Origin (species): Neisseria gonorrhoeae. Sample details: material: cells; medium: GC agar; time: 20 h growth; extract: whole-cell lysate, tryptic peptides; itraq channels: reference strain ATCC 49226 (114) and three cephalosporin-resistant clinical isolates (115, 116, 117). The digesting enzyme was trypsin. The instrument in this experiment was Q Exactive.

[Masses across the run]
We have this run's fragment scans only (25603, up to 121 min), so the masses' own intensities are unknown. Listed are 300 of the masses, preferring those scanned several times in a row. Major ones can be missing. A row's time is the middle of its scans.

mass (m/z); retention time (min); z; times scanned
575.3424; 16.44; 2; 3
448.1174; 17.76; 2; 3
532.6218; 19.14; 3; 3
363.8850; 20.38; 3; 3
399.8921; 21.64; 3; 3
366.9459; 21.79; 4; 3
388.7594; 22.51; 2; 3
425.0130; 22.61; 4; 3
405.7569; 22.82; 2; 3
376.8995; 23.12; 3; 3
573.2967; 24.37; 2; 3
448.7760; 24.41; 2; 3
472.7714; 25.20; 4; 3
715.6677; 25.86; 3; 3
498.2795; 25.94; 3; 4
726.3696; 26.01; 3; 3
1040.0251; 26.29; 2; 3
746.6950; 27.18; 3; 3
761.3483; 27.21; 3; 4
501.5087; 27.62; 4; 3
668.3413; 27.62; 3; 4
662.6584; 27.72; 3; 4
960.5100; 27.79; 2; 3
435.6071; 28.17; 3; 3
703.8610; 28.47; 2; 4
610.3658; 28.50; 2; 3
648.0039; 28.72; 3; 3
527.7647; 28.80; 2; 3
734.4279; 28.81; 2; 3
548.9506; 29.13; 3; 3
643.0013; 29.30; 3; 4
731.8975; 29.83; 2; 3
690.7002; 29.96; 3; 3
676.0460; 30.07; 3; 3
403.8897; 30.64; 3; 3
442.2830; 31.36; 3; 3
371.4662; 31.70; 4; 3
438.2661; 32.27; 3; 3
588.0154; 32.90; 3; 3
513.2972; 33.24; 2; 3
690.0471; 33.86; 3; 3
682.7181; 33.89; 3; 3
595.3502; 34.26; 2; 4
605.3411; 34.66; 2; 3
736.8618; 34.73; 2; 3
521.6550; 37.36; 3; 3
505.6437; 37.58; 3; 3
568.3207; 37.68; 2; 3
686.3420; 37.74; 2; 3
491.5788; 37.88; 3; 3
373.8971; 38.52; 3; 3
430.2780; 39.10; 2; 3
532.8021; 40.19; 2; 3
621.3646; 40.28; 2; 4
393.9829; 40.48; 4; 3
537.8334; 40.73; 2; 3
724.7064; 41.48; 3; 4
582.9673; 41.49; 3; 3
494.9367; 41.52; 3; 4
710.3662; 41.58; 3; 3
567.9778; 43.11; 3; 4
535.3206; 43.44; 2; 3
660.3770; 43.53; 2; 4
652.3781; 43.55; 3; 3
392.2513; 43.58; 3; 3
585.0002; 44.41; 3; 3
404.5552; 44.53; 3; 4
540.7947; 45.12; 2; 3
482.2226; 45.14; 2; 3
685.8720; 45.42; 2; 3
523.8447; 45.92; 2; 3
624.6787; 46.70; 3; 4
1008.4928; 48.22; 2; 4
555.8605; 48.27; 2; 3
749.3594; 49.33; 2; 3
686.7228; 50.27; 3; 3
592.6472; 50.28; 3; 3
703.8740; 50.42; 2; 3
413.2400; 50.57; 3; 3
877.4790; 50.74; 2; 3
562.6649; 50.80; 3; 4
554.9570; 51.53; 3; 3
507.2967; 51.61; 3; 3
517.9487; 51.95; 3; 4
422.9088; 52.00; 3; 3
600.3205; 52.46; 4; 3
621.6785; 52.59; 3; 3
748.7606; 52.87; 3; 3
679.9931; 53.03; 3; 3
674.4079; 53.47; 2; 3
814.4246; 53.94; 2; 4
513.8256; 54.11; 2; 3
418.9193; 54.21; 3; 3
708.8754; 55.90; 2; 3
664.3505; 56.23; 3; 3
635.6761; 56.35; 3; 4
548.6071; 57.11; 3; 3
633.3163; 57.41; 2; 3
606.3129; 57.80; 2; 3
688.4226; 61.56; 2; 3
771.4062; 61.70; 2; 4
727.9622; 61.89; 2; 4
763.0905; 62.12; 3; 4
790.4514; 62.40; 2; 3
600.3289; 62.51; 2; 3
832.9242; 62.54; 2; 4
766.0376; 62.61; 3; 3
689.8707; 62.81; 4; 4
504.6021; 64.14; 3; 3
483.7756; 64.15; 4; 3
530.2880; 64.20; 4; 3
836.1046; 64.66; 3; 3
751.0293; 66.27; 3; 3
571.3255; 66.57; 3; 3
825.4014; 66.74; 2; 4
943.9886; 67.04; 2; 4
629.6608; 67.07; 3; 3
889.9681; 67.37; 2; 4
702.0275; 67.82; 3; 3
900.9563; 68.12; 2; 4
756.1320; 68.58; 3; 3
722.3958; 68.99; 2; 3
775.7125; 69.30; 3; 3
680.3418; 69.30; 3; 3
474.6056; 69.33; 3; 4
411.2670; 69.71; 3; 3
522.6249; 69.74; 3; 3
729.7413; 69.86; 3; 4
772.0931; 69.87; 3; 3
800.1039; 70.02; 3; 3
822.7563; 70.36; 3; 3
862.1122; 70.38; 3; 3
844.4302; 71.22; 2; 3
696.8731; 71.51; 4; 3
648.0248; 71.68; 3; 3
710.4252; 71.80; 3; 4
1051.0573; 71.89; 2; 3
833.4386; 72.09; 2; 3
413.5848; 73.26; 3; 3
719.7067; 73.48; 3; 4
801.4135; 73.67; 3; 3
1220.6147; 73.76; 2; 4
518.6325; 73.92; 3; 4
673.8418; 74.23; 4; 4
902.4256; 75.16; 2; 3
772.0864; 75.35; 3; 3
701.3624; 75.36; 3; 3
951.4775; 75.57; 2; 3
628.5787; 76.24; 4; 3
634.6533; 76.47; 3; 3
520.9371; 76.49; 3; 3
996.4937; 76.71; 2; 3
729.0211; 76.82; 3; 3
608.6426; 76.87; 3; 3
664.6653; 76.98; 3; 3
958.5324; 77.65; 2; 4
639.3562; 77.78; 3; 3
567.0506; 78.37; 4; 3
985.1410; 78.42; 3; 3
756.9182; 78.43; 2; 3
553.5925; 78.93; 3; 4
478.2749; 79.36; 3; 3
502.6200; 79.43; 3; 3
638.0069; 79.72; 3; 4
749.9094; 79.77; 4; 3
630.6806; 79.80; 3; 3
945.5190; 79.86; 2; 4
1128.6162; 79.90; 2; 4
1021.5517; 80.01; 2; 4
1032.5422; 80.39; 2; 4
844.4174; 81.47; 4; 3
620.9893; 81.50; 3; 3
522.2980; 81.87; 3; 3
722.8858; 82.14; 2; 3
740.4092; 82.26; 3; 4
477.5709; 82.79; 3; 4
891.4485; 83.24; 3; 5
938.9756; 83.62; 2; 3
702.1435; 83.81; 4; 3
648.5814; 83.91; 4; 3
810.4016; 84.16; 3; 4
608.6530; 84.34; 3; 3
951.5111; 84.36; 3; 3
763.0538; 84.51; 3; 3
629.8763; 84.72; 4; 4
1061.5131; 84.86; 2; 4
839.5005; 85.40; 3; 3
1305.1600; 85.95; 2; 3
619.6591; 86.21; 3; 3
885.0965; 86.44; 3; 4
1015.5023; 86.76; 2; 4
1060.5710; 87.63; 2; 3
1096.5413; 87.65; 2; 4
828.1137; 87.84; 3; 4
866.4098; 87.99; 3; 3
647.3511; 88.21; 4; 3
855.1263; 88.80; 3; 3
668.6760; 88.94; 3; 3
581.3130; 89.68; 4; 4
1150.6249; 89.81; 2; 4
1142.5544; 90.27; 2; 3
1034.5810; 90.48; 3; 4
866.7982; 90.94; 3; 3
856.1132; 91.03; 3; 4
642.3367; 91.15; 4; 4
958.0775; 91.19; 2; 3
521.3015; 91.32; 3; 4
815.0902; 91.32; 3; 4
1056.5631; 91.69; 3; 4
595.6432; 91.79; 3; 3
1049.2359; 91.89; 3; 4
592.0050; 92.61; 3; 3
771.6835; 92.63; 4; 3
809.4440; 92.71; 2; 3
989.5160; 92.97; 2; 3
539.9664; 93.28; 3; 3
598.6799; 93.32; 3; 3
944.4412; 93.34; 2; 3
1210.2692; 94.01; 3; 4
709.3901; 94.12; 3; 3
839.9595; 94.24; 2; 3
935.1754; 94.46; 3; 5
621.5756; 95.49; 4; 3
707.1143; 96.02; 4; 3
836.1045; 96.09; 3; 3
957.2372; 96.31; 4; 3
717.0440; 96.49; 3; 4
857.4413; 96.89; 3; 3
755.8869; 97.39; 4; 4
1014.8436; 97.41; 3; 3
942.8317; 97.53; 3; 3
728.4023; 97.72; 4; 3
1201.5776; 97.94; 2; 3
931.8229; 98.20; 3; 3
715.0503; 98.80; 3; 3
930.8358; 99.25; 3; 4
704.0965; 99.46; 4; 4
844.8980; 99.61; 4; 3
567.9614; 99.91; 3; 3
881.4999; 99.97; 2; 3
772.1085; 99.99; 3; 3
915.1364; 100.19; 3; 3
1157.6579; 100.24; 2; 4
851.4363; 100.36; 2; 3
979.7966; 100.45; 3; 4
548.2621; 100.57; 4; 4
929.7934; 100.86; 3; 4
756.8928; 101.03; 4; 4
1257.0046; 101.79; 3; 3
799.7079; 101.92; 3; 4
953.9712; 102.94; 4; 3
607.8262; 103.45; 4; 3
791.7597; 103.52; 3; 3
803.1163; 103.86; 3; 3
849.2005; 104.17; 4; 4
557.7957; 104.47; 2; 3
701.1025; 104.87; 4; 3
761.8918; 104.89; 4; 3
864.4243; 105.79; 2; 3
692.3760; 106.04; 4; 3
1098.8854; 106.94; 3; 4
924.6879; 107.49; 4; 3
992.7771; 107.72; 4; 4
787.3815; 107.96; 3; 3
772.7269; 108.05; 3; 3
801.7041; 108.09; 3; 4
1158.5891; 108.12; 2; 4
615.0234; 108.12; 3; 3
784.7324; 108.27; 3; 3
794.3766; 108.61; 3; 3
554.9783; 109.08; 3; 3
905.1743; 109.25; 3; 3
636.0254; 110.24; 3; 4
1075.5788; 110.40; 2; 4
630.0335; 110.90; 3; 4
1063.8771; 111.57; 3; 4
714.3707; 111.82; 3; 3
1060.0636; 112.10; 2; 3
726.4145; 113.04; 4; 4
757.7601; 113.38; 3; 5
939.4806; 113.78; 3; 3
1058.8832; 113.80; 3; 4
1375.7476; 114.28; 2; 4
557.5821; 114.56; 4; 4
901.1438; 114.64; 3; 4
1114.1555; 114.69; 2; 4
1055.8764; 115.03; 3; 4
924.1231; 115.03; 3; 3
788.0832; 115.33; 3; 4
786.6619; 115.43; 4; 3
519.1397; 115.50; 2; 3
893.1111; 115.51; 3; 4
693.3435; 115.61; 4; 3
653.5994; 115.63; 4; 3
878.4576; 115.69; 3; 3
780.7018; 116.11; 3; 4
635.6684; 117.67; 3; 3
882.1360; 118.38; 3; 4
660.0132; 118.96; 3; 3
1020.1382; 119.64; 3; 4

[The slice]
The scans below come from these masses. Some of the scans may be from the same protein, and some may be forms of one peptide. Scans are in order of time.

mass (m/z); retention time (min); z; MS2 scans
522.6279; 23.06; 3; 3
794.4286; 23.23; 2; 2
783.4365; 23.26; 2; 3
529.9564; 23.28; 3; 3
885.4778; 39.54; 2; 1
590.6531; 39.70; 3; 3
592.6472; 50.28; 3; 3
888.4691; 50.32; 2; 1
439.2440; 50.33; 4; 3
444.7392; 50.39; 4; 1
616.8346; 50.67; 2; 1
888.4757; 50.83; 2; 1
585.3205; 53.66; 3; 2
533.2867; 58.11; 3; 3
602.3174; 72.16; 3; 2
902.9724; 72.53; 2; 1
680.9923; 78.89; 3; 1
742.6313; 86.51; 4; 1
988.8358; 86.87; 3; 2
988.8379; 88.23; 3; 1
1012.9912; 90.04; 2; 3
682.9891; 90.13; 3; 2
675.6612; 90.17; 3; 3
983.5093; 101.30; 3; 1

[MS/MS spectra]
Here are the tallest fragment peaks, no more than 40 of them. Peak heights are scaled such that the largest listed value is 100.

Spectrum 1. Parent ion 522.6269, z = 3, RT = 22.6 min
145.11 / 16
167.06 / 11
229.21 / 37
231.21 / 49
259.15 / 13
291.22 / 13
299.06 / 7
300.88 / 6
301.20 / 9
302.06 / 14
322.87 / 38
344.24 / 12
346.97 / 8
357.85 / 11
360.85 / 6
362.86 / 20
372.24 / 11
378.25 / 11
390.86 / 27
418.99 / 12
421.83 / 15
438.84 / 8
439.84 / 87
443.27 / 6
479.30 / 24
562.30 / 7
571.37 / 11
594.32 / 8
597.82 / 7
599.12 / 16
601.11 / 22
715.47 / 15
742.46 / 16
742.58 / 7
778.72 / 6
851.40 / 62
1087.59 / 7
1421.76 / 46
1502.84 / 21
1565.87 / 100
Best candidate: [+144.1021]-NIAK[+144.1021]PC[+57.0215]DTSK[+144.1021]
Match probability: 0.99
From: Chaperonin GroEL (groEL, Q5F541)
Ion assignments:
- 145.11: whole tag
- 259.15: b(1)+
- 291.22: y(1)+
- 344.24: a(2)+
- 372.24: b(2)+
- 378.25: y(2)+
- 443.27: b(3)+
- 479.30: y(3)+
- 562.30: y(7)++
- 594.32: y(4)+
- 597.82: y(8)++
- 715.47: b(4)+
- 851.40: y(6)+
- 1087.59: b(7)+
- 1565.87: parent+

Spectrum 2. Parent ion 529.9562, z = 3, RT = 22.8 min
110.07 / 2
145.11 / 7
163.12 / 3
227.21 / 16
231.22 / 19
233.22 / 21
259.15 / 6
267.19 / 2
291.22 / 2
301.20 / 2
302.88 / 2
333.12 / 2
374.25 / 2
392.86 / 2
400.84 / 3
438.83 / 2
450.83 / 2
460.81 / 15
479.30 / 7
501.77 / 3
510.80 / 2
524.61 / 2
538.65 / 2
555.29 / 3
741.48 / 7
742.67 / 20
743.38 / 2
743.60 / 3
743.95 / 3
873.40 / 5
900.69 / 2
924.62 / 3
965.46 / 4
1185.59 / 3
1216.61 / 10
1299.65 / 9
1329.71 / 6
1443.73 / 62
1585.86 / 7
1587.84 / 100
Best candidate: [+144.1021]-NIAK[+144.1021]PC[+57.0215]DTSK[+144.1021] plus a sodium ion in place of a proton (+21.982 Da), site not determined
Match probability: 0.40
From: Chaperonin GroEL (groEL, Q5F541), if the peptide is right
Ion assignments:
- 145.11: whole tag
- 259.15: b(1)+
- 291.22: y(1)+
- 479.30: y(3)+
- 555.29: b(7)++
- 873.40: y(6)+
- 1329.71: y(9)+

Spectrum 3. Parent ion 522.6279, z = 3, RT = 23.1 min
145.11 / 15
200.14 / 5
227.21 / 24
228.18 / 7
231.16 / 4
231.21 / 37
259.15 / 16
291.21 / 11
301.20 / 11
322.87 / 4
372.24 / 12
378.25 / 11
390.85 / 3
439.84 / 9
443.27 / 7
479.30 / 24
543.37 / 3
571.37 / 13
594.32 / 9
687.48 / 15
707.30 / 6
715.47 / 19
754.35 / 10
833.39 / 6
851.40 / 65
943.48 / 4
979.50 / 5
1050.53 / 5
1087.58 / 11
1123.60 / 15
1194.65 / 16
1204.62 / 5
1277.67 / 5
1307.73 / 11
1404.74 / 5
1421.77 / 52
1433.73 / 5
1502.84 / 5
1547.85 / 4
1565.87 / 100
Same precursor as scan 1. Shared peaks include that scan's b(3)+, b(4)+, b(7)+, y(1)+, y(2)+, y(3)+, y(4)+ and y(6)+.
Best candidate: [+144.1021]-NIAK[+144.1021]PC[+57.0215]DTSK[+144.1021]
Match probability: 0.99
From: Chaperonin GroEL (groEL, Q5F541)
Ion assignments:
- 145.11: whole tag
- 231.16: a(1)+
- 259.15: b(1)+
- 291.21: y(1)+
- 372.24: b(2)+
- 378.25: y(2)+
- 443.27: b(3)+
- 479.30: y(3)+
- 594.32: y(4)+
- 687.48: a(4)+
- 715.47: b(4)+
- 754.35: y(5)+
- 833.39: y(6)-H2O+
- 851.40: y(6)+
- 1087.58: b(7)+
- 1123.60: y(7)+
- 1194.65: y(8)+
- 1307.73: y(9)+
- 1565.87: parent+

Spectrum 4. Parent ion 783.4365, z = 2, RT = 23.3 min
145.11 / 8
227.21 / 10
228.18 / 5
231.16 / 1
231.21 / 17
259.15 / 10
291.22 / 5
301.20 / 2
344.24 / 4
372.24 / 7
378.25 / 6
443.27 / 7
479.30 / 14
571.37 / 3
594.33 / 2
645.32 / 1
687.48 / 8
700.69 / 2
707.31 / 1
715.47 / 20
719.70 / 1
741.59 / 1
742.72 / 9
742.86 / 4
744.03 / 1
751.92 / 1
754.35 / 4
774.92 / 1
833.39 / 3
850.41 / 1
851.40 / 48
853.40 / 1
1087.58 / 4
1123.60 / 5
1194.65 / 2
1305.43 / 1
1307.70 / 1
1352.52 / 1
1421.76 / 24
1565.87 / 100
The same neutral mass as scan 1, at another charge. The peaks in common include that scan's b(3)+, b(4)+, b(7)+, y(1)+, y(2)+, y(3)+, y(4)+ and y(6)+.
Best candidate: [+144.1021]-NIAK[+144.1021]PC[+57.0215]DTSK[+144.1021]
Match probability: 0.99
From: Chaperonin GroEL (groEL, Q5F541)
Ion assignments:
- 145.11: whole tag
- 231.16: a(1)+
- 259.15: b(1)+
- 291.22: y(1)+
- 344.24: a(2)+
- 372.24: b(2)+
- 378.25: y(2)+
- 443.27: b(3)+
- 479.30: y(3)+
- 594.33: y(4)+
- 645.32: int. K[+144.1021]PC[+57.0215]D
- 687.48: a(4)+
- 715.47: b(4)+
- 754.35: y(5)+
- 774.92: parent-NH3++
- 833.39: y(6)-H2O+
- 851.40: y(6)+
- 1087.58: b(7)+
- 1123.60: y(7)+
- 1194.65: y(8)+
- 1565.87: parent+

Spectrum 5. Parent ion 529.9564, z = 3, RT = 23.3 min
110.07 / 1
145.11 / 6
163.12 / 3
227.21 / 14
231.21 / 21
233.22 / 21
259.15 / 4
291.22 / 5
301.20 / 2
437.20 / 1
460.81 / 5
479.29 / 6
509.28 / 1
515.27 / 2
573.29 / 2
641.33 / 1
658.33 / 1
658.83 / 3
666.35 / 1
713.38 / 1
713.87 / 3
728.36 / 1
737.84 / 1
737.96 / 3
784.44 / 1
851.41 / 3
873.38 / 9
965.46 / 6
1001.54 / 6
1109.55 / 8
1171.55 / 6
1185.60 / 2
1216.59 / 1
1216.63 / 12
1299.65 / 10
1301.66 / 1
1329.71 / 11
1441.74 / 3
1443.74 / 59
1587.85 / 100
Compared with scan 3, this peptide measures about 21.99 Da heavier. The peaks in common include scan 3's b(1)+, y(1)+ and y(3)+. Moved by the same mass: that scan's b(7)+ to 1109.55, y(6)+ to 873.38, y(8)+ to 1216.63, y(9)+ to 1329.71.
Best candidate: [+144.1021]-NIAK[+144.1021]PC[+57.0215]DTSK[+144.1021] with a sodium ion in place of a proton (+21.982 Da); the site is not settled
Match probability: 0.90
From: Chaperonin GroEL (groEL, Q5F541)
Ion assignments:
- 145.11: whole tag
- 259.15: b(1)+
- 291.22: y(1)+
- 437.20: y(6)++
- 479.29: y(3)+
- 573.29: y(7)++
- 873.38: y(6)+
- 1109.55: b(7)+
- 1216.63: y(8)+
- 1329.71: y(9)+
- 1587.85: parent+

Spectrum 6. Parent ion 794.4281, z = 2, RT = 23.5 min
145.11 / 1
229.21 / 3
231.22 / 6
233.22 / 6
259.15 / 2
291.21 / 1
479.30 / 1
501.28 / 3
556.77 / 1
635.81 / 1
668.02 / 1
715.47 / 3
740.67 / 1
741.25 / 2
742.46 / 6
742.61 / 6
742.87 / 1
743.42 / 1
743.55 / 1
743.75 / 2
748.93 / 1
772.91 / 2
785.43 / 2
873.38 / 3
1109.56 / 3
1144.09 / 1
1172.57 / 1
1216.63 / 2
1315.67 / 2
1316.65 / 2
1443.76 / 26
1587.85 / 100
Best candidate: [+144.1021]-NIAK[+144.1021]PC[+57.0215]DTSK[+144.1021] with a sodium ion in place of a proton (+21.982 Da); the site is not settled
Match probability: 0.40
From: Chaperonin GroEL (groEL, Q5F541), if the peptide is right
Ion assignments:
- 145.11: whole tag
- 259.15: b(1)+
- 291.21: y(1)+
- 479.30: y(3)+
- 715.47: b(4)+
- 785.43: parent-H2O++
- 873.38: y(6)+
- 1109.56: b(7)+
- 1216.63: y(8)+
- 1587.85: parent+

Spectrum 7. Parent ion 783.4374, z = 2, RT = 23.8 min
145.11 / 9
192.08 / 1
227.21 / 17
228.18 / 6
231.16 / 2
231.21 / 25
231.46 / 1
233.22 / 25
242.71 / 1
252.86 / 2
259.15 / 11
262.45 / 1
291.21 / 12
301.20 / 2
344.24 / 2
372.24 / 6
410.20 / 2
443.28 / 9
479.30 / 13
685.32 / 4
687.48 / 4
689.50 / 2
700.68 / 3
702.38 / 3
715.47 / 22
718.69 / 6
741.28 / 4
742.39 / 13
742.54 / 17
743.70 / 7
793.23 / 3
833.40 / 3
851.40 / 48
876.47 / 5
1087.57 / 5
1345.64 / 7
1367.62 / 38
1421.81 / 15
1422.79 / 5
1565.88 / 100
The same neutral mass as scan 1, at another charge. Shared peaks include that scan's b(1)+, b(2)+, b(3)+, b(4)+, b(7)+, y(1)+, y(3)+ and y(6)+.
Best candidate: [+144.1021]-NIAK[+144.1021]PC[+57.0215]DTSK[+144.1021]
Match probability: 0.99
From: Chaperonin GroEL (groEL, Q5F541)
Ion assignments:
- 145.11: whole tag
- 231.16: a(1)+
- 259.15: b(1)+
- 291.21: y(1)+
- 344.24: a(2)+
- 372.24: b(2)+
- 443.28: b(3)+
- 479.30: y(3)+
- 687.48: a(4)+
- 715.47: b(4)+
- 833.40: y(6)-H2O+
- 851.40: y(6)+
- 1087.57: b(7)+
- 1565.88: parent+

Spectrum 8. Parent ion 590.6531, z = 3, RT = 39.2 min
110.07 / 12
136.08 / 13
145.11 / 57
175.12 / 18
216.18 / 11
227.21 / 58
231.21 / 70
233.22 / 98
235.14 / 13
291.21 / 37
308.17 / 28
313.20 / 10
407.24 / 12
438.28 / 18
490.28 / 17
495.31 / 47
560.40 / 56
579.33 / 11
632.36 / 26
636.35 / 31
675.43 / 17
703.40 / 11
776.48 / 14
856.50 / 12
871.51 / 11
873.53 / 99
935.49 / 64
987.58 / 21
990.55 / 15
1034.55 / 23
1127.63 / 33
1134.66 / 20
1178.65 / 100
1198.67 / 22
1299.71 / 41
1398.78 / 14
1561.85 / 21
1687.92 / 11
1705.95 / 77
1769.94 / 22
Best candidate: [+144.1021]-YVTAGM[+15.9949]NPTDLK[+144.1021]R
Match probability: 0.99
From: Chaperonin GroEL (groEL, Q5F541)
Ion assignments:
- 136.08: imm(Y)
- 145.11: whole tag
- 175.12: y(1)+
- 308.17: b(1)+
- 407.24: b(2)+
- 490.28: b(3)-H2O+
- 560.40: y(3)+
- 579.33: b(4)+
- 636.35: b(5)+
- 675.43: y(4)+
- 776.48: y(5)+
- 856.50: y(6)-NH3+
- 873.53: y(6)+
- 987.58: y(7)+
- 1127.63: y(9)-CH4SO+
- 1198.67: y(10)-CH4SO+
- 1398.78: y(12)-CH4SO+
- 1769.94: parent+

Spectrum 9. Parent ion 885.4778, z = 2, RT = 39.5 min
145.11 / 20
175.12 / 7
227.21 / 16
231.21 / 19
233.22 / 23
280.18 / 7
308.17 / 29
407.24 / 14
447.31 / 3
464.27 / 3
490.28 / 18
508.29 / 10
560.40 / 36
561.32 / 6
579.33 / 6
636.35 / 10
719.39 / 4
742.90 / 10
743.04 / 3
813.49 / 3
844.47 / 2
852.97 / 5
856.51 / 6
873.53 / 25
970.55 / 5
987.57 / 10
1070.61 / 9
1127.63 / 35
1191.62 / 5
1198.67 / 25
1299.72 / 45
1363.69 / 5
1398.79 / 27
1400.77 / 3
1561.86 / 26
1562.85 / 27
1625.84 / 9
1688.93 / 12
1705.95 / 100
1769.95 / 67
The same neutral mass as scan 8, at another charge and at about the same time. The peaks in common include scan 8's b(1)+, b(2)+, b(4)+, b(5)+, y(1)+, y(3)+, y(6)+ and y(7)+.
Best candidate: [+144.1021]-YVTAGM[+15.9949]NPTDLK[+144.1021]R
Match probability: 0.99
From: Chaperonin GroEL (groEL, Q5F541)
Ion assignments:
- 145.11: whole tag
- 175.12: y(1)+
- 280.18: a(1)+
- 308.17: b(1)+
- 407.24: b(2)+
- 447.31: y(2)+
- 490.28: b(3)-H2O+
- 508.29: b(3)+
- 560.40: y(3)+
- 561.32: b(4)-H2O+
- 579.33: b(4)+
- 636.35: b(5)+
- 719.39: b(6)-CH4SO+
- 856.51: y(6)-NH3+
- 873.53: y(6)+
- 970.55: y(7)-NH3+
- 987.57: y(7)+
- 1070.61: y(8)-CH4SO+
- 1127.63: y(9)-CH4SO+
- 1191.62: y(9)+
- 1198.67: y(10)-CH4SO+
- 1299.72: y(11)-CH4SO+
- 1363.69: y(11)+
- 1398.79: y(12)-CH4SO+
- 1769.95: parent+

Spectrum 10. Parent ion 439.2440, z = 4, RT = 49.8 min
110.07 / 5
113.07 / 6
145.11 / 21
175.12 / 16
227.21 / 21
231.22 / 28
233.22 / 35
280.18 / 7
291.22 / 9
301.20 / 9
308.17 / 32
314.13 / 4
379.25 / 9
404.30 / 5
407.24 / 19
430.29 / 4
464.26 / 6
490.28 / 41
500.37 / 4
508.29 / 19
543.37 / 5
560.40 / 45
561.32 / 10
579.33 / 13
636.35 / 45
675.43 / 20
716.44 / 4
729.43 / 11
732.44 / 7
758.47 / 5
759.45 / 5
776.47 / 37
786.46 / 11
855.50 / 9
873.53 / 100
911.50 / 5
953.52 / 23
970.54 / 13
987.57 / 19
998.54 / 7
Relative to scan 8, the neutral mass is about 15.99 Da lighter. Shared peaks include scan 8's b(4)+, b(5)+, y(1)+, y(3)+, y(4)+, y(5)+, y(6)+ and y(7)+.
Best candidate: [+144.1021]-YVTAGMNPTDLK[+144.1021]R
Match probability: 0.99
From: Chaperonin GroEL (groEL, Q5F541)
Ion assignments:
- 145.11: whole tag
- 175.12: y(1)+
- 280.18: a(1)+
- 308.17: b(1)+
- 314.13: int. PTD
- 379.25: a(2)+
- 407.24: b(2)+
- 430.29: y(2)-NH3+
- 490.28: b(3)-H2O+
- 508.29: b(3)+
- 543.37: y(3)-NH3+
- 560.40: y(3)+
- 561.32: b(4)-H2O+
- 579.33: b(4)+
- 636.35: b(5)+
- 675.43: y(4)+
- 758.47: y(5)-H2O+
- 759.45: y(5)-NH3+
- 776.47: y(5)+
- 873.53: y(6)+
- 970.54: y(7)-NH3+
- 987.57: y(7)+

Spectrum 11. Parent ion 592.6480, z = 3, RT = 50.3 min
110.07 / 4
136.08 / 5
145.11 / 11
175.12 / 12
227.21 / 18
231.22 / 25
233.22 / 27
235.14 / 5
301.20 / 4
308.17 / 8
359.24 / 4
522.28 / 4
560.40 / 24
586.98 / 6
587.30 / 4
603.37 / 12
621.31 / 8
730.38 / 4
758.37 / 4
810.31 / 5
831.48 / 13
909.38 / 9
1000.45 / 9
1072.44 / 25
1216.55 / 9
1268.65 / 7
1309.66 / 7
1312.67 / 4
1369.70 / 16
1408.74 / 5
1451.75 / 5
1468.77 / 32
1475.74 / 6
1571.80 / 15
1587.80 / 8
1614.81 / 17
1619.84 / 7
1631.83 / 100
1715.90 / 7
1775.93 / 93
Best candidate: [+144.1021]-YVTAGMNPTDLK[+144.1021]R with a sodium ion in place of a proton (+21.982 Da) (unlocalised)
Match probability: 0.40
From: Chaperonin GroEL (groEL, Q5F541), if the peptide is right
Ion assignments:
- 136.08: imm(Y)
- 145.11: whole tag
- 175.12: y(1)+
- 308.17: b(1)+
- 560.40: y(3)+
- 586.98: parent-NH3+++
- 1216.55: b(10)+
- 1268.65: y(10)+
- 1369.70: y(11)+
- 1451.75: y(12)-NH3+
- 1468.77: y(12)+
- 1775.93: parent+

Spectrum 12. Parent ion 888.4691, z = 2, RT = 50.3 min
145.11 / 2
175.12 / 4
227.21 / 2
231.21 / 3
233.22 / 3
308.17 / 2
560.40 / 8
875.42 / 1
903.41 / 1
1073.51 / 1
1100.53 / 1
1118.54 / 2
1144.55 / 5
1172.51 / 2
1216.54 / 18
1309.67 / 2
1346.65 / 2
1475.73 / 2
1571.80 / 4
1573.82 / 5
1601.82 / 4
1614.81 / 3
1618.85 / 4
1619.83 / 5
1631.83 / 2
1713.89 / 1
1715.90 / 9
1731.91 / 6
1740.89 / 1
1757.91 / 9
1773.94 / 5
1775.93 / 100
Best candidate: [+144.1021]-YVTAGMNPTDLK[+144.1021]R with a sodium ion in place of a proton (+21.982 Da); the site is not settled
Match probability: 0.40
From: Chaperonin GroEL (groEL, Q5F541), if the peptide is right
Ion assignments:
- 145.11: whole tag
- 175.12: y(1)+
- 308.17: b(1)+
- 560.40: y(3)+
- 1216.54: b(10)+
- 1573.82: a(12)+
- 1601.82: b(12)+
- 1775.93: parent+

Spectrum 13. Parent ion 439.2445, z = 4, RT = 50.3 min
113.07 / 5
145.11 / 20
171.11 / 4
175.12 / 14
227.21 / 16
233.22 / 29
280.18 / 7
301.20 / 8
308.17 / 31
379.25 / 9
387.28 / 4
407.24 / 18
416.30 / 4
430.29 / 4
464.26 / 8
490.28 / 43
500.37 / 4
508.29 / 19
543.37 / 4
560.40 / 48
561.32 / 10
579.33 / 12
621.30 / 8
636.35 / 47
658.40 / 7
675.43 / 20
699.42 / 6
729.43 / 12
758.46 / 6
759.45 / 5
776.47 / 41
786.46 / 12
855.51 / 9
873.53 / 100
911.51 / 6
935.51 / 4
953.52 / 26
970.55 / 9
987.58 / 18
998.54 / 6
The same precursor as scan 10. Recurring here: scan 10's b(4)+, b(5)+, y(1)+, y(3)+, y(4)+, y(5)+, y(6)+ and y(7)+.
Best candidate: [+144.1021]-YVTAGMNPTDLK[+144.1021]R
Match probability: 0.99
From: Chaperonin GroEL (groEL, Q5F541)
Ion assignments:
- 145.11: whole tag
- 175.12: y(1)+
- 280.18: a(1)+
- 308.17: b(1)+
- 379.25: a(2)+
- 407.24: b(2)+
- 430.29: y(2)-NH3+
- 490.28: b(3)-H2O+
- 508.29: b(3)+
- 543.37: y(3)-NH3+
- 560.40: y(3)+
- 561.32: b(4)-H2O+
- 579.33: b(4)+
- 636.35: b(5)+
- 658.40: y(4)-NH3+
- 675.43: y(4)+
- 758.46: y(5)-H2O+
- 759.45: y(5)-NH3+
- 776.47: y(5)+
- 855.51: y(6)-H2O+
- 873.53: y(6)+
- 970.55: y(7)-NH3+
- 987.58: y(7)+

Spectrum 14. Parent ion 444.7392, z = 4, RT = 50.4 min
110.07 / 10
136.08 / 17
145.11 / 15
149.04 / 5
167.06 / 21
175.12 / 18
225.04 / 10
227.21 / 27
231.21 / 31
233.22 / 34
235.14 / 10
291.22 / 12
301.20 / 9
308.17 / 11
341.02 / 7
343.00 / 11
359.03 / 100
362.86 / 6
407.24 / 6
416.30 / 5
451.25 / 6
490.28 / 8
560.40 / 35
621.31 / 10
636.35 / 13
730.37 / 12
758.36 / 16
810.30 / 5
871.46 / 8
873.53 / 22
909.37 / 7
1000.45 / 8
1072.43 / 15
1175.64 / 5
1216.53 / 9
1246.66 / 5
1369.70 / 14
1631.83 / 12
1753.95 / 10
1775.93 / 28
Best candidate: not identified

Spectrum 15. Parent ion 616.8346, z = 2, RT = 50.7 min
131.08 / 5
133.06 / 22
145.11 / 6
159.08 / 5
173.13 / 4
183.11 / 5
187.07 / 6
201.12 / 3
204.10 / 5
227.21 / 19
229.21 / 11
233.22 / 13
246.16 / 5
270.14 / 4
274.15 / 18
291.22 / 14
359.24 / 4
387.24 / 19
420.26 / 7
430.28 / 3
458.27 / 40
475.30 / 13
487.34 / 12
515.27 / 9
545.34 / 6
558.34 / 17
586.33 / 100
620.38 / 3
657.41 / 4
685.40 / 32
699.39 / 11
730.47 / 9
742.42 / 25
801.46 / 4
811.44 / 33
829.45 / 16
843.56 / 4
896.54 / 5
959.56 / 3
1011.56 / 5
Best candidate: [+144.1021]-EIAQVGSISAN
Match probability: 0.99
From: Chaperonin GroEL (groEL, Q5F541)
Ion assignments:
- 131.08: int. SA-CO
- 133.06: y(1)+
- 159.08: int. SA
- 173.13: int. SI-CO
- 183.11: int. SI-H2O
- 187.07: y(2)-NH3+
- 201.12: int. SI
- 204.10: y(2)+
- 246.16: a(1)+
- 274.15: b(1)+
- 359.24: a(2)+
- 387.24: b(2)+
- 458.27: b(3)+
- 558.34: a(4)+
- 586.33: b(4)+
- 657.41: a(5)+
- 685.40: b(5)+
- 742.42: b(6)+
- 801.46: a(7)+
- 811.44: b(7)-H2O+
- 829.45: b(7)+
- 1011.56: b(9)-H2O+

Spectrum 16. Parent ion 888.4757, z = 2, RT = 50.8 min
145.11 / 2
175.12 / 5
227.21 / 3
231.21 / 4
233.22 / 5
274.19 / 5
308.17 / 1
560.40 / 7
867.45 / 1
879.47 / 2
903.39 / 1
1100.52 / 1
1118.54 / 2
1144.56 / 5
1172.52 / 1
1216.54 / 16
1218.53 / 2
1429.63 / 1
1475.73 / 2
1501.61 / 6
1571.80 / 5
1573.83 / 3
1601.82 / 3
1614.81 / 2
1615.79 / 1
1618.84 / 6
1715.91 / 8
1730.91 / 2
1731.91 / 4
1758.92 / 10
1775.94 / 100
Best candidate: [+144.1021]-YVTAGMNPTDLK[+144.1021]R + a sodium ion in place of a proton (+21.982 Da) (site open)
Match probability: 0.30
From: Chaperonin GroEL (groEL, Q5F541), if the peptide is right
Ion assignments:
- 145.11: whole tag
- 175.12: y(1)+
- 308.17: b(1)+
- 560.40: y(3)+
- 879.47: parent-H2O++
- 1216.54: b(10)+
- 1573.83: a(12)+
- 1601.82: b(12)+
- 1775.94: parent+

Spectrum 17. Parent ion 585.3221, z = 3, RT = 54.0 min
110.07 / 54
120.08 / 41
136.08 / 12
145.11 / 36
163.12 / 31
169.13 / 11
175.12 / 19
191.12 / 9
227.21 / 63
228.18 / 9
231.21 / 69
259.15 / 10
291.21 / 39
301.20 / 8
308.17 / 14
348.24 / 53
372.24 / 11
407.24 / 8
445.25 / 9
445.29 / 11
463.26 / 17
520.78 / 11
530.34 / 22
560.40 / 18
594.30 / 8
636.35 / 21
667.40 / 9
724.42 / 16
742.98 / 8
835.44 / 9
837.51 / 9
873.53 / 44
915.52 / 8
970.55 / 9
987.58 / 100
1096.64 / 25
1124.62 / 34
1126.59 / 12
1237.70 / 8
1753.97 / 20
The same neutral mass as scan 10, at another charge, but 4 min later. The peaks in common include that scan's b(1)+, b(2)+, b(5)+, y(1)+, y(3)+, y(6)+ and y(7)+.
Best candidate: [+144.1021]-YVTAGMNPTDLK[+144.1021]R
Match probability: 0.99
From: Chaperonin GroEL (groEL, Q5F541)
Ion assignments:
- 136.08: imm(Y)
- 145.11: whole tag
- 175.12: y(1)+
- 308.17: b(1)+
- 407.24: b(2)+
- 560.40: y(3)+
- 636.35: b(5)+
- 873.53: y(6)+
- 970.55: y(7)-NH3+
- 987.58: y(7)+

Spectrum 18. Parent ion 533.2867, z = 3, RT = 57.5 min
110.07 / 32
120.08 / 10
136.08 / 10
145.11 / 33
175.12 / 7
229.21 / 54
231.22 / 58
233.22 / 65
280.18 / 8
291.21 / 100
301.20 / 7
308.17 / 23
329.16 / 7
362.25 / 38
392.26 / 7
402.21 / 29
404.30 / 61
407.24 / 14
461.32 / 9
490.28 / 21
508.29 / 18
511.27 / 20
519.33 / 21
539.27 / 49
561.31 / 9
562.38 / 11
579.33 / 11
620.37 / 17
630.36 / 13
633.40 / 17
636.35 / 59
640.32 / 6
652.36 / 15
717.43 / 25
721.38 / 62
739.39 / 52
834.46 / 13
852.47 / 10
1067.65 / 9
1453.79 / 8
Against scan 17, the neutral mass is about 156.11 Da lighter. The peaks in common include scan 17's b(1)+, b(2)+ and b(5)+. Moved by the same mass: that scan's y(3)+ to 404.30 (y(2)+ here), y(6)+ to 717.43 (y(5)+ here).
Best candidate: [+144.1021]-YVTAGMNPTDLK[+144.1021]
Match probability: 0.99
From: Chaperonin GroEL (groEL, Q5F541)
Ion assignments:
- 136.08: imm(Y)
- 145.11: whole tag
- 280.18: a(1)+
- 291.21: y(1)+
- 308.17: b(1)+
- 404.30: y(2)+
- 407.24: b(2)+
- 490.28: b(3)-H2O+
- 508.29: b(3)+
- 519.33: y(3)+
- 561.31: b(4)-H2O+
- 579.33: b(4)+
- 620.37: y(4)+
- 636.35: b(5)+
- 717.43: y(5)+
Further peaks fit a co-eluting peptide: [+144.1021]-DAAHLSLIATVAK[+144.1021] (3+), giving y(2)+ 362.25, b(3)+ 402.21, y(3)+ 461.32, b(4)+ 539.27, y(5)+ 633.40, b(5)+ 652.36, b(7)+ 852.47

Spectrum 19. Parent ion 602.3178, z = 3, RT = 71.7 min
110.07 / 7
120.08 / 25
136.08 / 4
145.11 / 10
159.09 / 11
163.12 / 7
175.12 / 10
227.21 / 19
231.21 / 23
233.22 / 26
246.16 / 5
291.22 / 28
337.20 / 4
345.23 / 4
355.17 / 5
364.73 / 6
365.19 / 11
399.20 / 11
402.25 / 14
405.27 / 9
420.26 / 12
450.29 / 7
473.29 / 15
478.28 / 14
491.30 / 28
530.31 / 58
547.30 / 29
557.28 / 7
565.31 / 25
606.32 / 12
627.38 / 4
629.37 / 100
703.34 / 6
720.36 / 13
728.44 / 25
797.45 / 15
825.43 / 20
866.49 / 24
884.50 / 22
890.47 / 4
Best candidate: [+144.1021]-GYLSPYFINDAEK[+144.1021]
Match probability: 0.99
From: Chaperonin GroEL (groEL, Q5F541)
Ion assignments:
- 120.08: imm(F)
- 136.08: imm(Y)
- 145.11: whole tag
- 291.22: y(1)+
- 337.20: a(2)+
- 365.19: b(2)+
- 402.25: y(2)-H2O+
- 420.26: y(2)+
- 450.29: a(3)+
- 473.29: y(3)-H2O+
- 478.28: b(3)+
- 491.30: y(3)+
- 547.30: b(4)-H2O+
- 565.31: b(4)+
- 606.32: y(4)+
- 703.34: y(5)-NH3+
- 720.36: y(5)+
- 825.43: b(6)+

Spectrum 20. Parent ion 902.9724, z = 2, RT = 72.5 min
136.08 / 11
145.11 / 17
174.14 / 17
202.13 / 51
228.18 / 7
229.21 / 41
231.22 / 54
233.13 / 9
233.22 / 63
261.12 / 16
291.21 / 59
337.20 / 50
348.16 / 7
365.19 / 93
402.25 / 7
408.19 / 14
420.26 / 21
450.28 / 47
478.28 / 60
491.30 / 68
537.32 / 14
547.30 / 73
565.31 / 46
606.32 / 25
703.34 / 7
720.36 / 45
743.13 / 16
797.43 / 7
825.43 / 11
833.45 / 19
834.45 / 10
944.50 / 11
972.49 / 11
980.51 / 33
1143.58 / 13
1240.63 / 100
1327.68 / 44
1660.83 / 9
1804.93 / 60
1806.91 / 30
The same neutral mass as scan 19, in a different charge state. The peaks in common include that scan's b(3)+, b(4)+, b(6)+, y(1)+, y(2)+, y(3)+, y(4)+ and y(5)+.
Best candidate: [+144.1021]-GYLSPYFINDAEK[+144.1021]
Match probability: 0.99
From: Chaperonin GroEL (groEL, Q5F541)
Ion assignments:
- 136.08: imm(Y)
- 145.11: whole tag
- 174.14: a(1)+
- 202.13: b(1)+
- 233.13: int. PY-CO
- 261.12: int. PY
- 291.21: y(1)+
- 337.20: a(2)+
- 348.16: int. SPY
- 365.19: b(2)+
- 402.25: y(2)-H2O+
- 408.19: int. PYF
- 420.26: y(2)+
- 450.28: a(3)+
- 478.28: b(3)+
- 491.30: y(3)+
- 537.32: a(4)+
- 547.30: b(4)-H2O+
- 565.31: b(4)+
- 606.32: y(4)+
- 703.34: y(5)-NH3+
- 720.36: y(5)+
- 797.43: a(6)+
- 825.43: b(6)+
- 833.45: y(6)+
- 944.50: a(7)+
- 972.49: b(7)+
- 980.51: y(7)+
- 1143.58: y(8)+
- 1240.63: y(9)+
- 1327.68: y(10)+
- 1804.93: parent+

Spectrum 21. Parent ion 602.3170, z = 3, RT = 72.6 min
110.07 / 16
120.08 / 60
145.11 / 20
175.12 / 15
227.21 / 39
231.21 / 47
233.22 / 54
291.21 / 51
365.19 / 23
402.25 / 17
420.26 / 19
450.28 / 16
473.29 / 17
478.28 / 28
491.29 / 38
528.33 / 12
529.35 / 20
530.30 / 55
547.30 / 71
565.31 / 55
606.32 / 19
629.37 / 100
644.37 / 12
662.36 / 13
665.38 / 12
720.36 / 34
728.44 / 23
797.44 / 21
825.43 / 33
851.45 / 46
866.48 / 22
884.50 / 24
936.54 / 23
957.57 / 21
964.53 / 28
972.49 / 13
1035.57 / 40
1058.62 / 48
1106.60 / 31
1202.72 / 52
The same neutral mass as scan 20, at another charge and at about the same time. Shared peaks include that scan's b(4)+, b(6)+, b(7)+, y(1)+, y(2)+, y(3)+, y(4)+ and y(5)+.
Best candidate: [+144.1021]-GYLSPYFINDAEK[+144.1021]
Match probability: 0.99
From: Chaperonin GroEL (groEL, Q5F541)
Ion assignments:
- 120.08: imm(F)
- 145.11: whole tag
- 291.21: y(1)+
- 365.19: b(2)+
- 402.25: y(2)-H2O+
- 420.26: y(2)+
- 450.28: a(3)+
- 473.29: y(3)-H2O+
- 478.28: b(3)+
- 491.29: y(3)+
- 547.30: b(4)-H2O+
- 565.31: b(4)+
- 606.32: y(4)+
- 662.36: b(5)+
- 720.36: y(5)+
- 825.43: b(6)+
- 972.49: b(7)+

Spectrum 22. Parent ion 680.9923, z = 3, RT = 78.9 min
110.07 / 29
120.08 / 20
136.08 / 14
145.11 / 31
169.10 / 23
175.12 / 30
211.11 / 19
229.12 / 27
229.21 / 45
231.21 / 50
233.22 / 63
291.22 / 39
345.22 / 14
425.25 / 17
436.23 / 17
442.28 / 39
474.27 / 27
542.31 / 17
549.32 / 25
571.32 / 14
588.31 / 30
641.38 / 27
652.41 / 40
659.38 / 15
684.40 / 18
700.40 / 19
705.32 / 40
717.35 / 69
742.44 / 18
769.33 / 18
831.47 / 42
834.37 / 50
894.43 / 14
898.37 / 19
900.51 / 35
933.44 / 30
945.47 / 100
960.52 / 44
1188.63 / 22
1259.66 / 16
Best candidate: [+144.1021]-SLENELDVVEGM[+15.9949]QFDR
Match probability: 0.99
From: Chaperonin GroEL (groEL, Q5F541)
Ion assignments:
- 120.08: imm(F)
- 145.11: whole tag
- 175.12: y(1)+
- 345.22: b(2)+
- 474.27: b(3)+
- 588.31: b(4)+
- 717.35: b(5)+
- 769.33: y(6)+
- 834.37: y(7)-CH4SO+
- 898.37: y(7)+
- 933.44: y(8)-CH4SO+
- 945.47: b(7)+

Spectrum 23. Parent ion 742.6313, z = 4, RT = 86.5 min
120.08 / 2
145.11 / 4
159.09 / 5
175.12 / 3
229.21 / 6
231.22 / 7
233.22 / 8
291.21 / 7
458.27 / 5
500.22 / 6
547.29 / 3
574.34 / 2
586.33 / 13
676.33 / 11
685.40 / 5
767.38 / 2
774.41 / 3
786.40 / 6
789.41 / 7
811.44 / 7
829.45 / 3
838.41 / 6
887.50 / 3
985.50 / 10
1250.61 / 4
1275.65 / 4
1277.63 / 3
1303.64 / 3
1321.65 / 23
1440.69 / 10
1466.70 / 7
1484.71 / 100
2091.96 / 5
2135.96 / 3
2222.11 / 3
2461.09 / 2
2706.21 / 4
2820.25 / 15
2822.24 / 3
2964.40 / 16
Best candidate: [+144.1021]-EIAQVGSISAN[+0.9840]SDEQVGAIIAEAM[+15.9949]EK[+144.1021] as its M+2 isotope
Match probability: 0.55
Other candidates: [+144.1021]-EIAQVGSISANSDEQVGAIIAEAM[+15.9949]EK[+144.1021] as its M+3 isotope (prob. 0.25); [+144.1021]-EIAQVGSISANSDEQ[+0.9840]VGAIIAEAM[+15.9949]EK[+144.1021] as its M+2 isotope (prob. 0.10)
From: Chaperonin GroEL (groEL, Q5F541)
Ion assignments (first sequence):
- 145.11: whole tag
- 291.21: y(1)+
- 458.27: b(3)+
- 586.33: b(4)+
- 685.40: b(5)+
- 767.38: y(5)+
- 774.41: y(6)-CH4SO+
- 811.44: b(7)-H2O+
- 829.45: b(7)+
- 838.41: y(6)+
- 887.50: y(7)-CH4SO+

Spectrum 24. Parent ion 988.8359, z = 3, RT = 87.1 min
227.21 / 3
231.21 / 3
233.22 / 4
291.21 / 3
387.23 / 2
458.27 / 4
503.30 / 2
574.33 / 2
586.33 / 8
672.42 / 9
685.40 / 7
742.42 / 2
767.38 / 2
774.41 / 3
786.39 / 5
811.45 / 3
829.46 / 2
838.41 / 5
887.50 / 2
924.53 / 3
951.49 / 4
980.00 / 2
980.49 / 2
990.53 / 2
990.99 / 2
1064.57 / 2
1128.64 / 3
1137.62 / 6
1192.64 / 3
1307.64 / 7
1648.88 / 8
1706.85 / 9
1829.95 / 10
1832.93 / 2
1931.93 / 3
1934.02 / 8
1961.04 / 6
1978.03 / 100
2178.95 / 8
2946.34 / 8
Relative to scan 15, this peptide measures about 1731.83 Da heavier. Shared peaks include scan 15's b(2)+, b(3)+, b(4)+, b(5)+, b(6)+ and b(7)+.
Best candidate: [+144.1021]-EIAQVGSISANSDEQVGAIIAEAM[+15.9949]EK[+144.1021]
Match probability: 0.90
From: Chaperonin GroEL (groEL, Q5F541)
Ion assignments:
- 291.21: y(1)+
- 387.23: b(2)+
- 458.27: b(3)+
- 503.30: y(3)-CH4SO+
- 574.33: y(4)-CH4SO+
- 586.33: b(4)+
- 685.40: b(5)+
- 742.42: b(6)+
- 767.38: y(5)+
- 774.41: y(6)-CH4SO+
- 811.45: b(7)-H2O+
- 829.46: b(7)+
- 838.41: y(6)+
- 887.50: y(7)-CH4SO+
- 924.53: b(8)-H2O+
- 951.49: y(7)+
- 1064.57: y(8)+
- 1128.64: y(10)-CH4SO+
- 1192.64: y(10)+

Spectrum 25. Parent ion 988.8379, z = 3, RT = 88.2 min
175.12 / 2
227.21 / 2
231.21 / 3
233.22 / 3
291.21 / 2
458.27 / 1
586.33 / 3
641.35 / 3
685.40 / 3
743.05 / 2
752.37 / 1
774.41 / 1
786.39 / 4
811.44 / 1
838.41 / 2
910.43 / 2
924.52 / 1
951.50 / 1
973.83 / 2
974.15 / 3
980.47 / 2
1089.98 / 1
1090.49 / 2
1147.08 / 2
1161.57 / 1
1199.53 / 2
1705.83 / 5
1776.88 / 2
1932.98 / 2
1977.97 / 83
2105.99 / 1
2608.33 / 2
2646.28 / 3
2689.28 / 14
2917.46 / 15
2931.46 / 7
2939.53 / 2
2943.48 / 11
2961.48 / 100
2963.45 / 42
Same precursor as scan 24. The peaks in common include that scan's b(3)+, b(4)+, b(5)+, y(1)+, y(6)+ and y(7)+.
Best candidate: [+144.1021]-EIAQVGSISANSDEQVGAIIAEAM[+15.9949]EK[+144.1021]
Match probability: 0.60
From: Chaperonin GroEL (groEL, Q5F541), if the peptide is right
Ion assignments:
- 291.21: y(1)+
- 458.27: b(3)+
- 586.33: b(4)+
- 685.40: b(5)+
- 774.41: y(6)-CH4SO+
- 811.44: b(7)-H2O+
- 838.41: y(6)+
- 951.50: y(7)+

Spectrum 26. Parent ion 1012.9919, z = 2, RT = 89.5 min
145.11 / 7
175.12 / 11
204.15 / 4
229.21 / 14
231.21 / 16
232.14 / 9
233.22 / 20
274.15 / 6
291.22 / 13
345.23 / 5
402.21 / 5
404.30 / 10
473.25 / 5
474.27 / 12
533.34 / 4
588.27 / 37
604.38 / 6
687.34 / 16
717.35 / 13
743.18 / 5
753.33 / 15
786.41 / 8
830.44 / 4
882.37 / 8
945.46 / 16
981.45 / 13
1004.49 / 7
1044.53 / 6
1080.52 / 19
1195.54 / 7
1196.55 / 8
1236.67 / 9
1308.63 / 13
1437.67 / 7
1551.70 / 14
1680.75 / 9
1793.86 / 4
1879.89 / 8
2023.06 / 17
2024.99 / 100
Compared with scan 22, the neutral mass is about 15.99 Da lighter. Shared peaks include that scan's b(2)+, b(3)+, b(5)+, b(7)+ and y(1)+. Moved by the same mass: that scan's y(6)+ to 753.33, y(7)+ to 882.37.
Best candidate: [+144.1021]-SLENELDVVEGMQFDR
Match probability: 0.99
From: Chaperonin GroEL (groEL, Q5F541)
Ion assignments:
- 145.11: whole tag
- 175.12: y(1)+
- 204.15: a(1)+
- 232.14: b(1)+
- 345.23: b(2)+
- 474.27: b(3)+
- 717.35: b(5)+
- 753.33: y(6)+
- 830.44: b(6)+
- 882.37: y(7)+
- 945.46: b(7)+
- 981.45: y(8)+
- 1004.49: parent-NH3++
- 1044.53: b(8)+
- 1080.52: y(9)+
- 1195.54: y(10)+
- 1308.63: y(11)+
- 1437.67: y(12)+
- 1551.70: y(13)+
- 1680.75: y(14)+
- 1793.86: y(15)+
Further peaks fit a co-eluting peptide: [+144.1021]-EAGADVVGFEDLAAEIK[+144.1021] (2+), giving y(1)+ 291.22, b(3)+ 402.21, y(2)+ 404.30, b(4)+ 473.25, y(3)+ 533.34, b(5)+ 588.27, y(4)+ 604.38, b(6)+ 687.34, b(7)+ 786.41

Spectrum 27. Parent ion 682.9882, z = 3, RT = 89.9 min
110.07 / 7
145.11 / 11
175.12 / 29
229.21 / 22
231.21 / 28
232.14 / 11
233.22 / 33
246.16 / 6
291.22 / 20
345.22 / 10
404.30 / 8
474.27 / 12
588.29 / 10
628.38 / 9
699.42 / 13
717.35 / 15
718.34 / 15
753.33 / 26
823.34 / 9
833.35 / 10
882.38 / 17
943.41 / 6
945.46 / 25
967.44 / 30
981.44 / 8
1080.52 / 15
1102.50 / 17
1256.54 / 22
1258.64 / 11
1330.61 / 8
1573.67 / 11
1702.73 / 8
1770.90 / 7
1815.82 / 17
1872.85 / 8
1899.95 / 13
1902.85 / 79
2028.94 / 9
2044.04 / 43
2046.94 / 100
Compared with scan 26, this peptide measures about 21.97 Da heavier. Recurring here: scan 26's b(2)+, b(3)+, b(5)+, y(1)+, y(6)+, y(7)+, y(8)+ and y(9)+. Shifted by that mass: that scan's b(7)+ to 967.44, y(11)+ to 1330.61, y(13)+ to 1573.67, y(14)+ to 1702.73, y(15)+ to 1815.82.
Best candidate: [+144.1021]-SLENELDVVEGMQFDR plus a sodium ion in place of a proton (+21.982 Da), site not determined
Match probability: 0.90
From: Chaperonin GroEL (groEL, Q5F541)
Ion assignments:
- 145.11: whole tag
- 175.12: y(1)+
- 232.14: b(1)+
- 345.22: b(2)+
- 474.27: b(3)+
- 717.35: b(5)+
- 753.33: y(6)+
- 882.38: y(7)+
- 967.44: b(7)+
- 981.44: y(8)+
- 1080.52: y(9)+
- 1330.61: y(11)+
- 1573.67: y(13)+
- 1702.73: y(14)+
- 1815.82: y(15)+
- 1872.85: b(15)+
- 2046.94: parent+

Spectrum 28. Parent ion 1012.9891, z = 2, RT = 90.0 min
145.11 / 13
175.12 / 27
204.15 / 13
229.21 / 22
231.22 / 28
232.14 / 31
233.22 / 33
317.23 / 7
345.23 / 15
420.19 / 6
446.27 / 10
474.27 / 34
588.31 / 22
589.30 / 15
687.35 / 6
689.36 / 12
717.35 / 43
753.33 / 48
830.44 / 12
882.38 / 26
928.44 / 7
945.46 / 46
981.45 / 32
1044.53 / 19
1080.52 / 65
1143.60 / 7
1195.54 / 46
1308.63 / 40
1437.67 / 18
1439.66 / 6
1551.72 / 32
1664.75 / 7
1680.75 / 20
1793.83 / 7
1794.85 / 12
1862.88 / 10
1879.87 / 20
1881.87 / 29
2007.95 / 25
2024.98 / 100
The same precursor as scan 26. Recurring here: that scan's y(8)+, y(9)+, y(10)+, y(11)+, y(12)+, y(13)+, y(14)+ and y(15)+.
Best candidate: [+144.1021]-SLENELDVVEGMQFDR
Match probability: 0.99
From: Chaperonin GroEL (groEL, Q5F541)
Ion assignments:
- 145.11: whole tag
- 175.12: y(1)+
- 204.15: a(1)+
- 232.14: b(1)+
- 317.23: a(2)+
- 345.23: b(2)+
- 420.19: y(3)-NH3+
- 446.27: a(3)+
- 474.27: b(3)+
- 588.31: b(4)+
- 689.36: a(5)+
- 717.35: b(5)+
- 753.33: y(6)+
- 830.44: b(6)+
- 882.38: y(7)+
- 928.44: b(7)-NH3+
- 945.46: b(7)+
- 981.45: y(8)+
- 1044.53: b(8)+
- 1080.52: y(9)+
- 1143.60: b(9)+
- 1195.54: y(10)+
- 1308.63: y(11)+
- 1437.67: y(12)+
- 1551.72: y(13)+
- 1680.75: y(14)+
- 1793.83: y(15)+
- 1794.85: y(15)+ isotope
- 2024.98: parent+

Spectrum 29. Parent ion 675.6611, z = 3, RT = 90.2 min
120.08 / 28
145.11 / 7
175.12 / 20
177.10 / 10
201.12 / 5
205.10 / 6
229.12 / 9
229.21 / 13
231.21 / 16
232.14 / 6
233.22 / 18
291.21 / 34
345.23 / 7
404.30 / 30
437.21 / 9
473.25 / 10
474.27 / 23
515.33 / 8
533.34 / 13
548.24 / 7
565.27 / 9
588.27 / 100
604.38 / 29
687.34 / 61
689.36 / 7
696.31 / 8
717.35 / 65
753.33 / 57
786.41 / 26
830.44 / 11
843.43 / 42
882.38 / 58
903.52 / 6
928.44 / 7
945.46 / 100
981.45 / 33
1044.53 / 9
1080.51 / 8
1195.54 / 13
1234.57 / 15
Same neutral mass as scan 28, at another charge and at about the same time. Recurring here: scan 28's b(7)+, b(8)+, y(1)+, y(6)+, y(7)+, y(8)+, y(9)+ and y(10)+.
Best candidate: [+144.1021]-SLENELDVVEGMQFDR
Match probability: 0.99
From: Chaperonin GroEL (groEL, Q5F541)
Ion assignments:
- 120.08: imm(F)
- 145.11: whole tag
- 175.12: y(1)+
- 201.12: int. LD-CO
- 229.12: int. LD
- 232.14: b(1)+
- 345.23: b(2)+
- 437.21: y(3)+
- 474.27: b(3)+
- 548.24: y(4)-NH3+
- 565.27: y(4)+
- 689.36: a(5)+
- 696.31: y(5)+
- 717.35: b(5)+
- 753.33: y(6)+
- 830.44: b(6)+
- 882.38: y(7)+
- 928.44: b(7)-NH3+
- 945.46: b(7)+
- 981.45: y(8)+
- 1044.53: b(8)+
- 1080.51: y(9)+
- 1195.54: y(10)+
Further peaks fit a co-eluting peptide: [+144.1021]-EAGADVVGFEDLAAEIK[+144.1021] (3+), giving y(1)+ 291.21, y(2)+ 404.30, b(4)+ 473.25, y(3)+ 533.34, b(5)+ 588.27, y(4)+ 604.38, b(6)+ 687.34, b(7)+ 786.41, b(8)+ 843.43, y(7)+ 903.52, b(11)+ 1234.57

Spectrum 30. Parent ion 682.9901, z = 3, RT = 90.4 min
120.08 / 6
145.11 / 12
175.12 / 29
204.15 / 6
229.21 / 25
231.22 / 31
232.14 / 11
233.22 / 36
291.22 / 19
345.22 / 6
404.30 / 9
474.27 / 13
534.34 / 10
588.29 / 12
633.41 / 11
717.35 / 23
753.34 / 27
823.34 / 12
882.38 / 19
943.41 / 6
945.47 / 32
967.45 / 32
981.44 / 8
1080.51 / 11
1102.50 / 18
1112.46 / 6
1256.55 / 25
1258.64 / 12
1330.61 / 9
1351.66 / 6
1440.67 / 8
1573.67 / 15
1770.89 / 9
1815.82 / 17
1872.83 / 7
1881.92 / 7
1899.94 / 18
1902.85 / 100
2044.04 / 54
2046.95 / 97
Same precursor as scan 27. The peaks in common include that scan's b(15)+, y(1)+, y(6)+, y(7)+, y(8)+, y(9)+, y(11)+ and y(15)+.
Best candidate: [+144.1021]-SLENELDVVEGMQFDR plus a sodium ion in place of a proton (+21.982 Da), site not determined
Match probability: 0.90
From: Chaperonin GroEL (groEL, Q5F541)
Ion assignments:
- 120.08: imm(F)
- 145.11: whole tag
- 175.12: y(1)+
- 204.15: a(1)+
- 232.14: b(1)+
- 345.22: b(2)+
- 474.27: b(3)+
- 717.35: b(5)+
- 753.34: y(6)+
- 882.38: y(7)+
- 967.45: b(7)+
- 981.44: y(8)+
- 1080.51: y(9)+
- 1330.61: y(11)+
- 1351.66: b(11)+
- 1815.82: y(15)+
- 1872.83: b(15)+
- 2046.95: parent+

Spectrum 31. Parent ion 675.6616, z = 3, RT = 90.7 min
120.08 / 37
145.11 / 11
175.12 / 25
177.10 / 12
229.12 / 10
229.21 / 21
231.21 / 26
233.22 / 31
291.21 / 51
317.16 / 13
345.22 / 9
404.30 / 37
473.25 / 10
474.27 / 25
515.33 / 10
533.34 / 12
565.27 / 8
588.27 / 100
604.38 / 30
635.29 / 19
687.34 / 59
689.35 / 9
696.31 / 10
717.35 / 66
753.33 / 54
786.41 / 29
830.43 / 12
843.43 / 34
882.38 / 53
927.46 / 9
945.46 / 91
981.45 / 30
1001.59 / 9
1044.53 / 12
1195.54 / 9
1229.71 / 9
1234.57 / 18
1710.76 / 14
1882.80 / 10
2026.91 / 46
Same neutral mass as scan 28, at another charge. The peaks in common include that scan's b(6)+, b(7)+, b(8)+, y(1)+, y(6)+, y(7)+, y(8)+ and y(10)+.
Best candidate: [+144.1021]-SLENELDVVEGMQFDR
Match probability: 0.99
From: Chaperonin GroEL (groEL, Q5F541)
Ion assignments:
- 120.08: imm(F)
- 145.11: whole tag
- 175.12: y(1)+
- 229.12: int. LD
- 345.22: b(2)+
- 474.27: b(3)+
- 565.27: y(4)+
- 696.31: y(5)+
- 717.35: b(5)+
- 753.33: y(6)+
- 830.43: b(6)+
- 882.38: y(7)+
- 927.46: b(7)-H2O+
- 945.46: b(7)+
- 981.45: y(8)+
- 1044.53: b(8)+
- 1195.54: y(10)+
Further peaks fit a co-eluting peptide: [+144.1021]-EAGADVVGFEDLAAEIK[+144.1021] (3+), giving y(1)+ 291.21, y(2)+ 404.30, b(4)+ 473.25, y(3)+ 533.34, b(5)+ 588.27, y(4)+ 604.38, b(6)+ 687.34, b(7)+ 786.41, b(8)+ 843.43, b(11)+ 1234.57

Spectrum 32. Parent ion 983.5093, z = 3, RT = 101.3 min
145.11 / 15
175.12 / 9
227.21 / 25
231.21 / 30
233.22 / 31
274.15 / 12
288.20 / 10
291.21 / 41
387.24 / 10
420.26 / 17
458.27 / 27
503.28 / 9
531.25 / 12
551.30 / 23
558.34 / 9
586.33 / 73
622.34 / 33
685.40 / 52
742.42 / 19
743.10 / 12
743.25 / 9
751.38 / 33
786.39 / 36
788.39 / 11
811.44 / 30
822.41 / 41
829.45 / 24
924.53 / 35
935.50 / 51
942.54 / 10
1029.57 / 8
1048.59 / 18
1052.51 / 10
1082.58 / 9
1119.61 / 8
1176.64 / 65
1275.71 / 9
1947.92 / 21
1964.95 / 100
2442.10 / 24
Relative to scan 24, this peptide measures about 15.98 Da lighter. Recurring here: scan 24's b(2)+, b(3)+, b(4)+, b(5)+, b(6)+, b(7)+ and y(1)+. Shifted by that mass: scan 24's y(5)+ to 751.38, y(6)+ to 822.41, y(7)+ to 935.50, y(8)+ to 1048.59, y(10)+ to 1176.64.
Best candidate: [+144.1021]-EIAQVGSISANSDEQVGAIIAEAMEK[+144.1021]
Match probability: 0.99
From: Chaperonin GroEL (groEL, Q5F541)
Ion assignments:
- 145.11: whole tag
- 274.15: b(1)+
- 291.21: y(1)+
- 387.24: b(2)+
- 420.26: y(2)+
- 458.27: b(3)+
- 551.30: y(3)+
- 558.34: a(4)+
- 586.33: b(4)+
- 622.34: y(4)+
- 685.40: b(5)+
- 742.42: b(6)+
- 751.38: y(5)+
- 811.44: b(7)-H2O+
- 822.41: y(6)+
- 829.45: b(7)+
- 924.53: b(8)-H2O+
- 935.50: y(7)+
- 942.54: b(8)+
- 1029.57: b(9)+
- 1048.59: y(8)+
- 1176.64: y(10)+
- 1275.71: y(11)+

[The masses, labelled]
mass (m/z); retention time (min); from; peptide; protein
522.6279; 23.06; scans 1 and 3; [+144.1021]-NIAK[+144.1021]PC[+57.0215]DTSK[+144.1021]; groEL
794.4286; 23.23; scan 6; [+144.1021]-NIAK[+144.1021]PC[+57.0215]DTSK[+144.1021] with a sodium ion in place of a proton (+21.982 Da) (unlocalised) (only a guess); groEL, if the peptide is right
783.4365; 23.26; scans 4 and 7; [+144.1021]-NIAK[+144.1021]PC[+57.0215]DTSK[+144.1021]; groEL
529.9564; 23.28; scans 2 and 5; [+144.1021]-NIAK[+144.1021]PC[+57.0215]DTSK[+144.1021] with a sodium ion in place of a proton (+21.982 Da); the site is not settled; groEL
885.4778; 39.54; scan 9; [+144.1021]-YVTAGM[+15.9949]NPTDLK[+144.1021]R; groEL
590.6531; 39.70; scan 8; [+144.1021]-YVTAGM[+15.9949]NPTDLK[+144.1021]R; groEL
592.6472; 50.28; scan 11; [+144.1021]-YVTAGMNPTDLK[+144.1021]R with a sodium ion in place of a proton (+21.982 Da) (unlocalised) (only a guess); groEL, if the peptide is right
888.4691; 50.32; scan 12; [+144.1021]-YVTAGMNPTDLK[+144.1021]R with a sodium ion in place of a proton (+21.982 Da); the site is not settled (only a guess); groEL, if the peptide is right
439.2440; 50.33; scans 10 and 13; [+144.1021]-YVTAGMNPTDLK[+144.1021]R; groEL
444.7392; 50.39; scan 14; no label; -
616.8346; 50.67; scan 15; [+144.1021]-EIAQVGSISAN; groEL
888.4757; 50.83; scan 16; [+144.1021]-YVTAGMNPTDLK[+144.1021]R plus a sodium ion in place of a proton (+21.982 Da), site not determined (only a guess); groEL, if the peptide is right
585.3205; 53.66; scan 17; [+144.1021]-YVTAGMNPTDLK[+144.1021]R; groEL
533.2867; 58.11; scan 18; [+144.1021]-YVTAGMNPTDLK[+144.1021]; groEL
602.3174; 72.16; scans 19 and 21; [+144.1021]-GYLSPYFINDAEK[+144.1021]; groEL
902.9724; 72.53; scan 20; [+144.1021]-GYLSPYFINDAEK[+144.1021]; groEL
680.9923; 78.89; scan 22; [+144.1021]-SLENELDVVEGM[+15.9949]QFDR; groEL
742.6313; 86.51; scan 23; [+144.1021]-EIAQVGSISAN[+0.9840]SDEQVGAIIAEAM[+15.9949]EK[+144.1021] as its M+2 isotope (uncertain); groEL
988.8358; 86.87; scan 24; [+144.1021]-EIAQVGSISANSDEQVGAIIAEAM[+15.9949]EK[+144.1021]; groEL
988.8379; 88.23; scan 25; [+144.1021]-EIAQVGSISANSDEQVGAIIAEAM[+15.9949]EK[+144.1021] (uncertain); groEL, if the peptide is right
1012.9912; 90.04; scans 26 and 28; [+144.1021]-SLENELDVVEGMQFDR; groEL
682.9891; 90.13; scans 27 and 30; [+144.1021]-SLENELDVVEGMQFDR + a sodium ion in place of a proton (+21.982 Da) (site open); groEL
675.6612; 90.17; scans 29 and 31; [+144.1021]-SLENELDVVEGMQFDR; groEL
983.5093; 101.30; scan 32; [+144.1021]-EIAQVGSISANSDEQVGAIIAEAMEK[+144.1021]; groEL

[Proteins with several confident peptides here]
- Scans 1, 3, 4, 5, 7, 8, 9, 10, 13, 15, 17, 18, 19, 20, 21, 22, 23, 24, 26, 27, 28, 29, 30, 31 and 32: 7 peptides of Chaperonin GroEL (groEL, Q5F541). These scans cover residues 106-118, 133-168 and 182-210 of its 544 residues. Scans 2, 6, 11, 12, 16 and 25 may belong here too.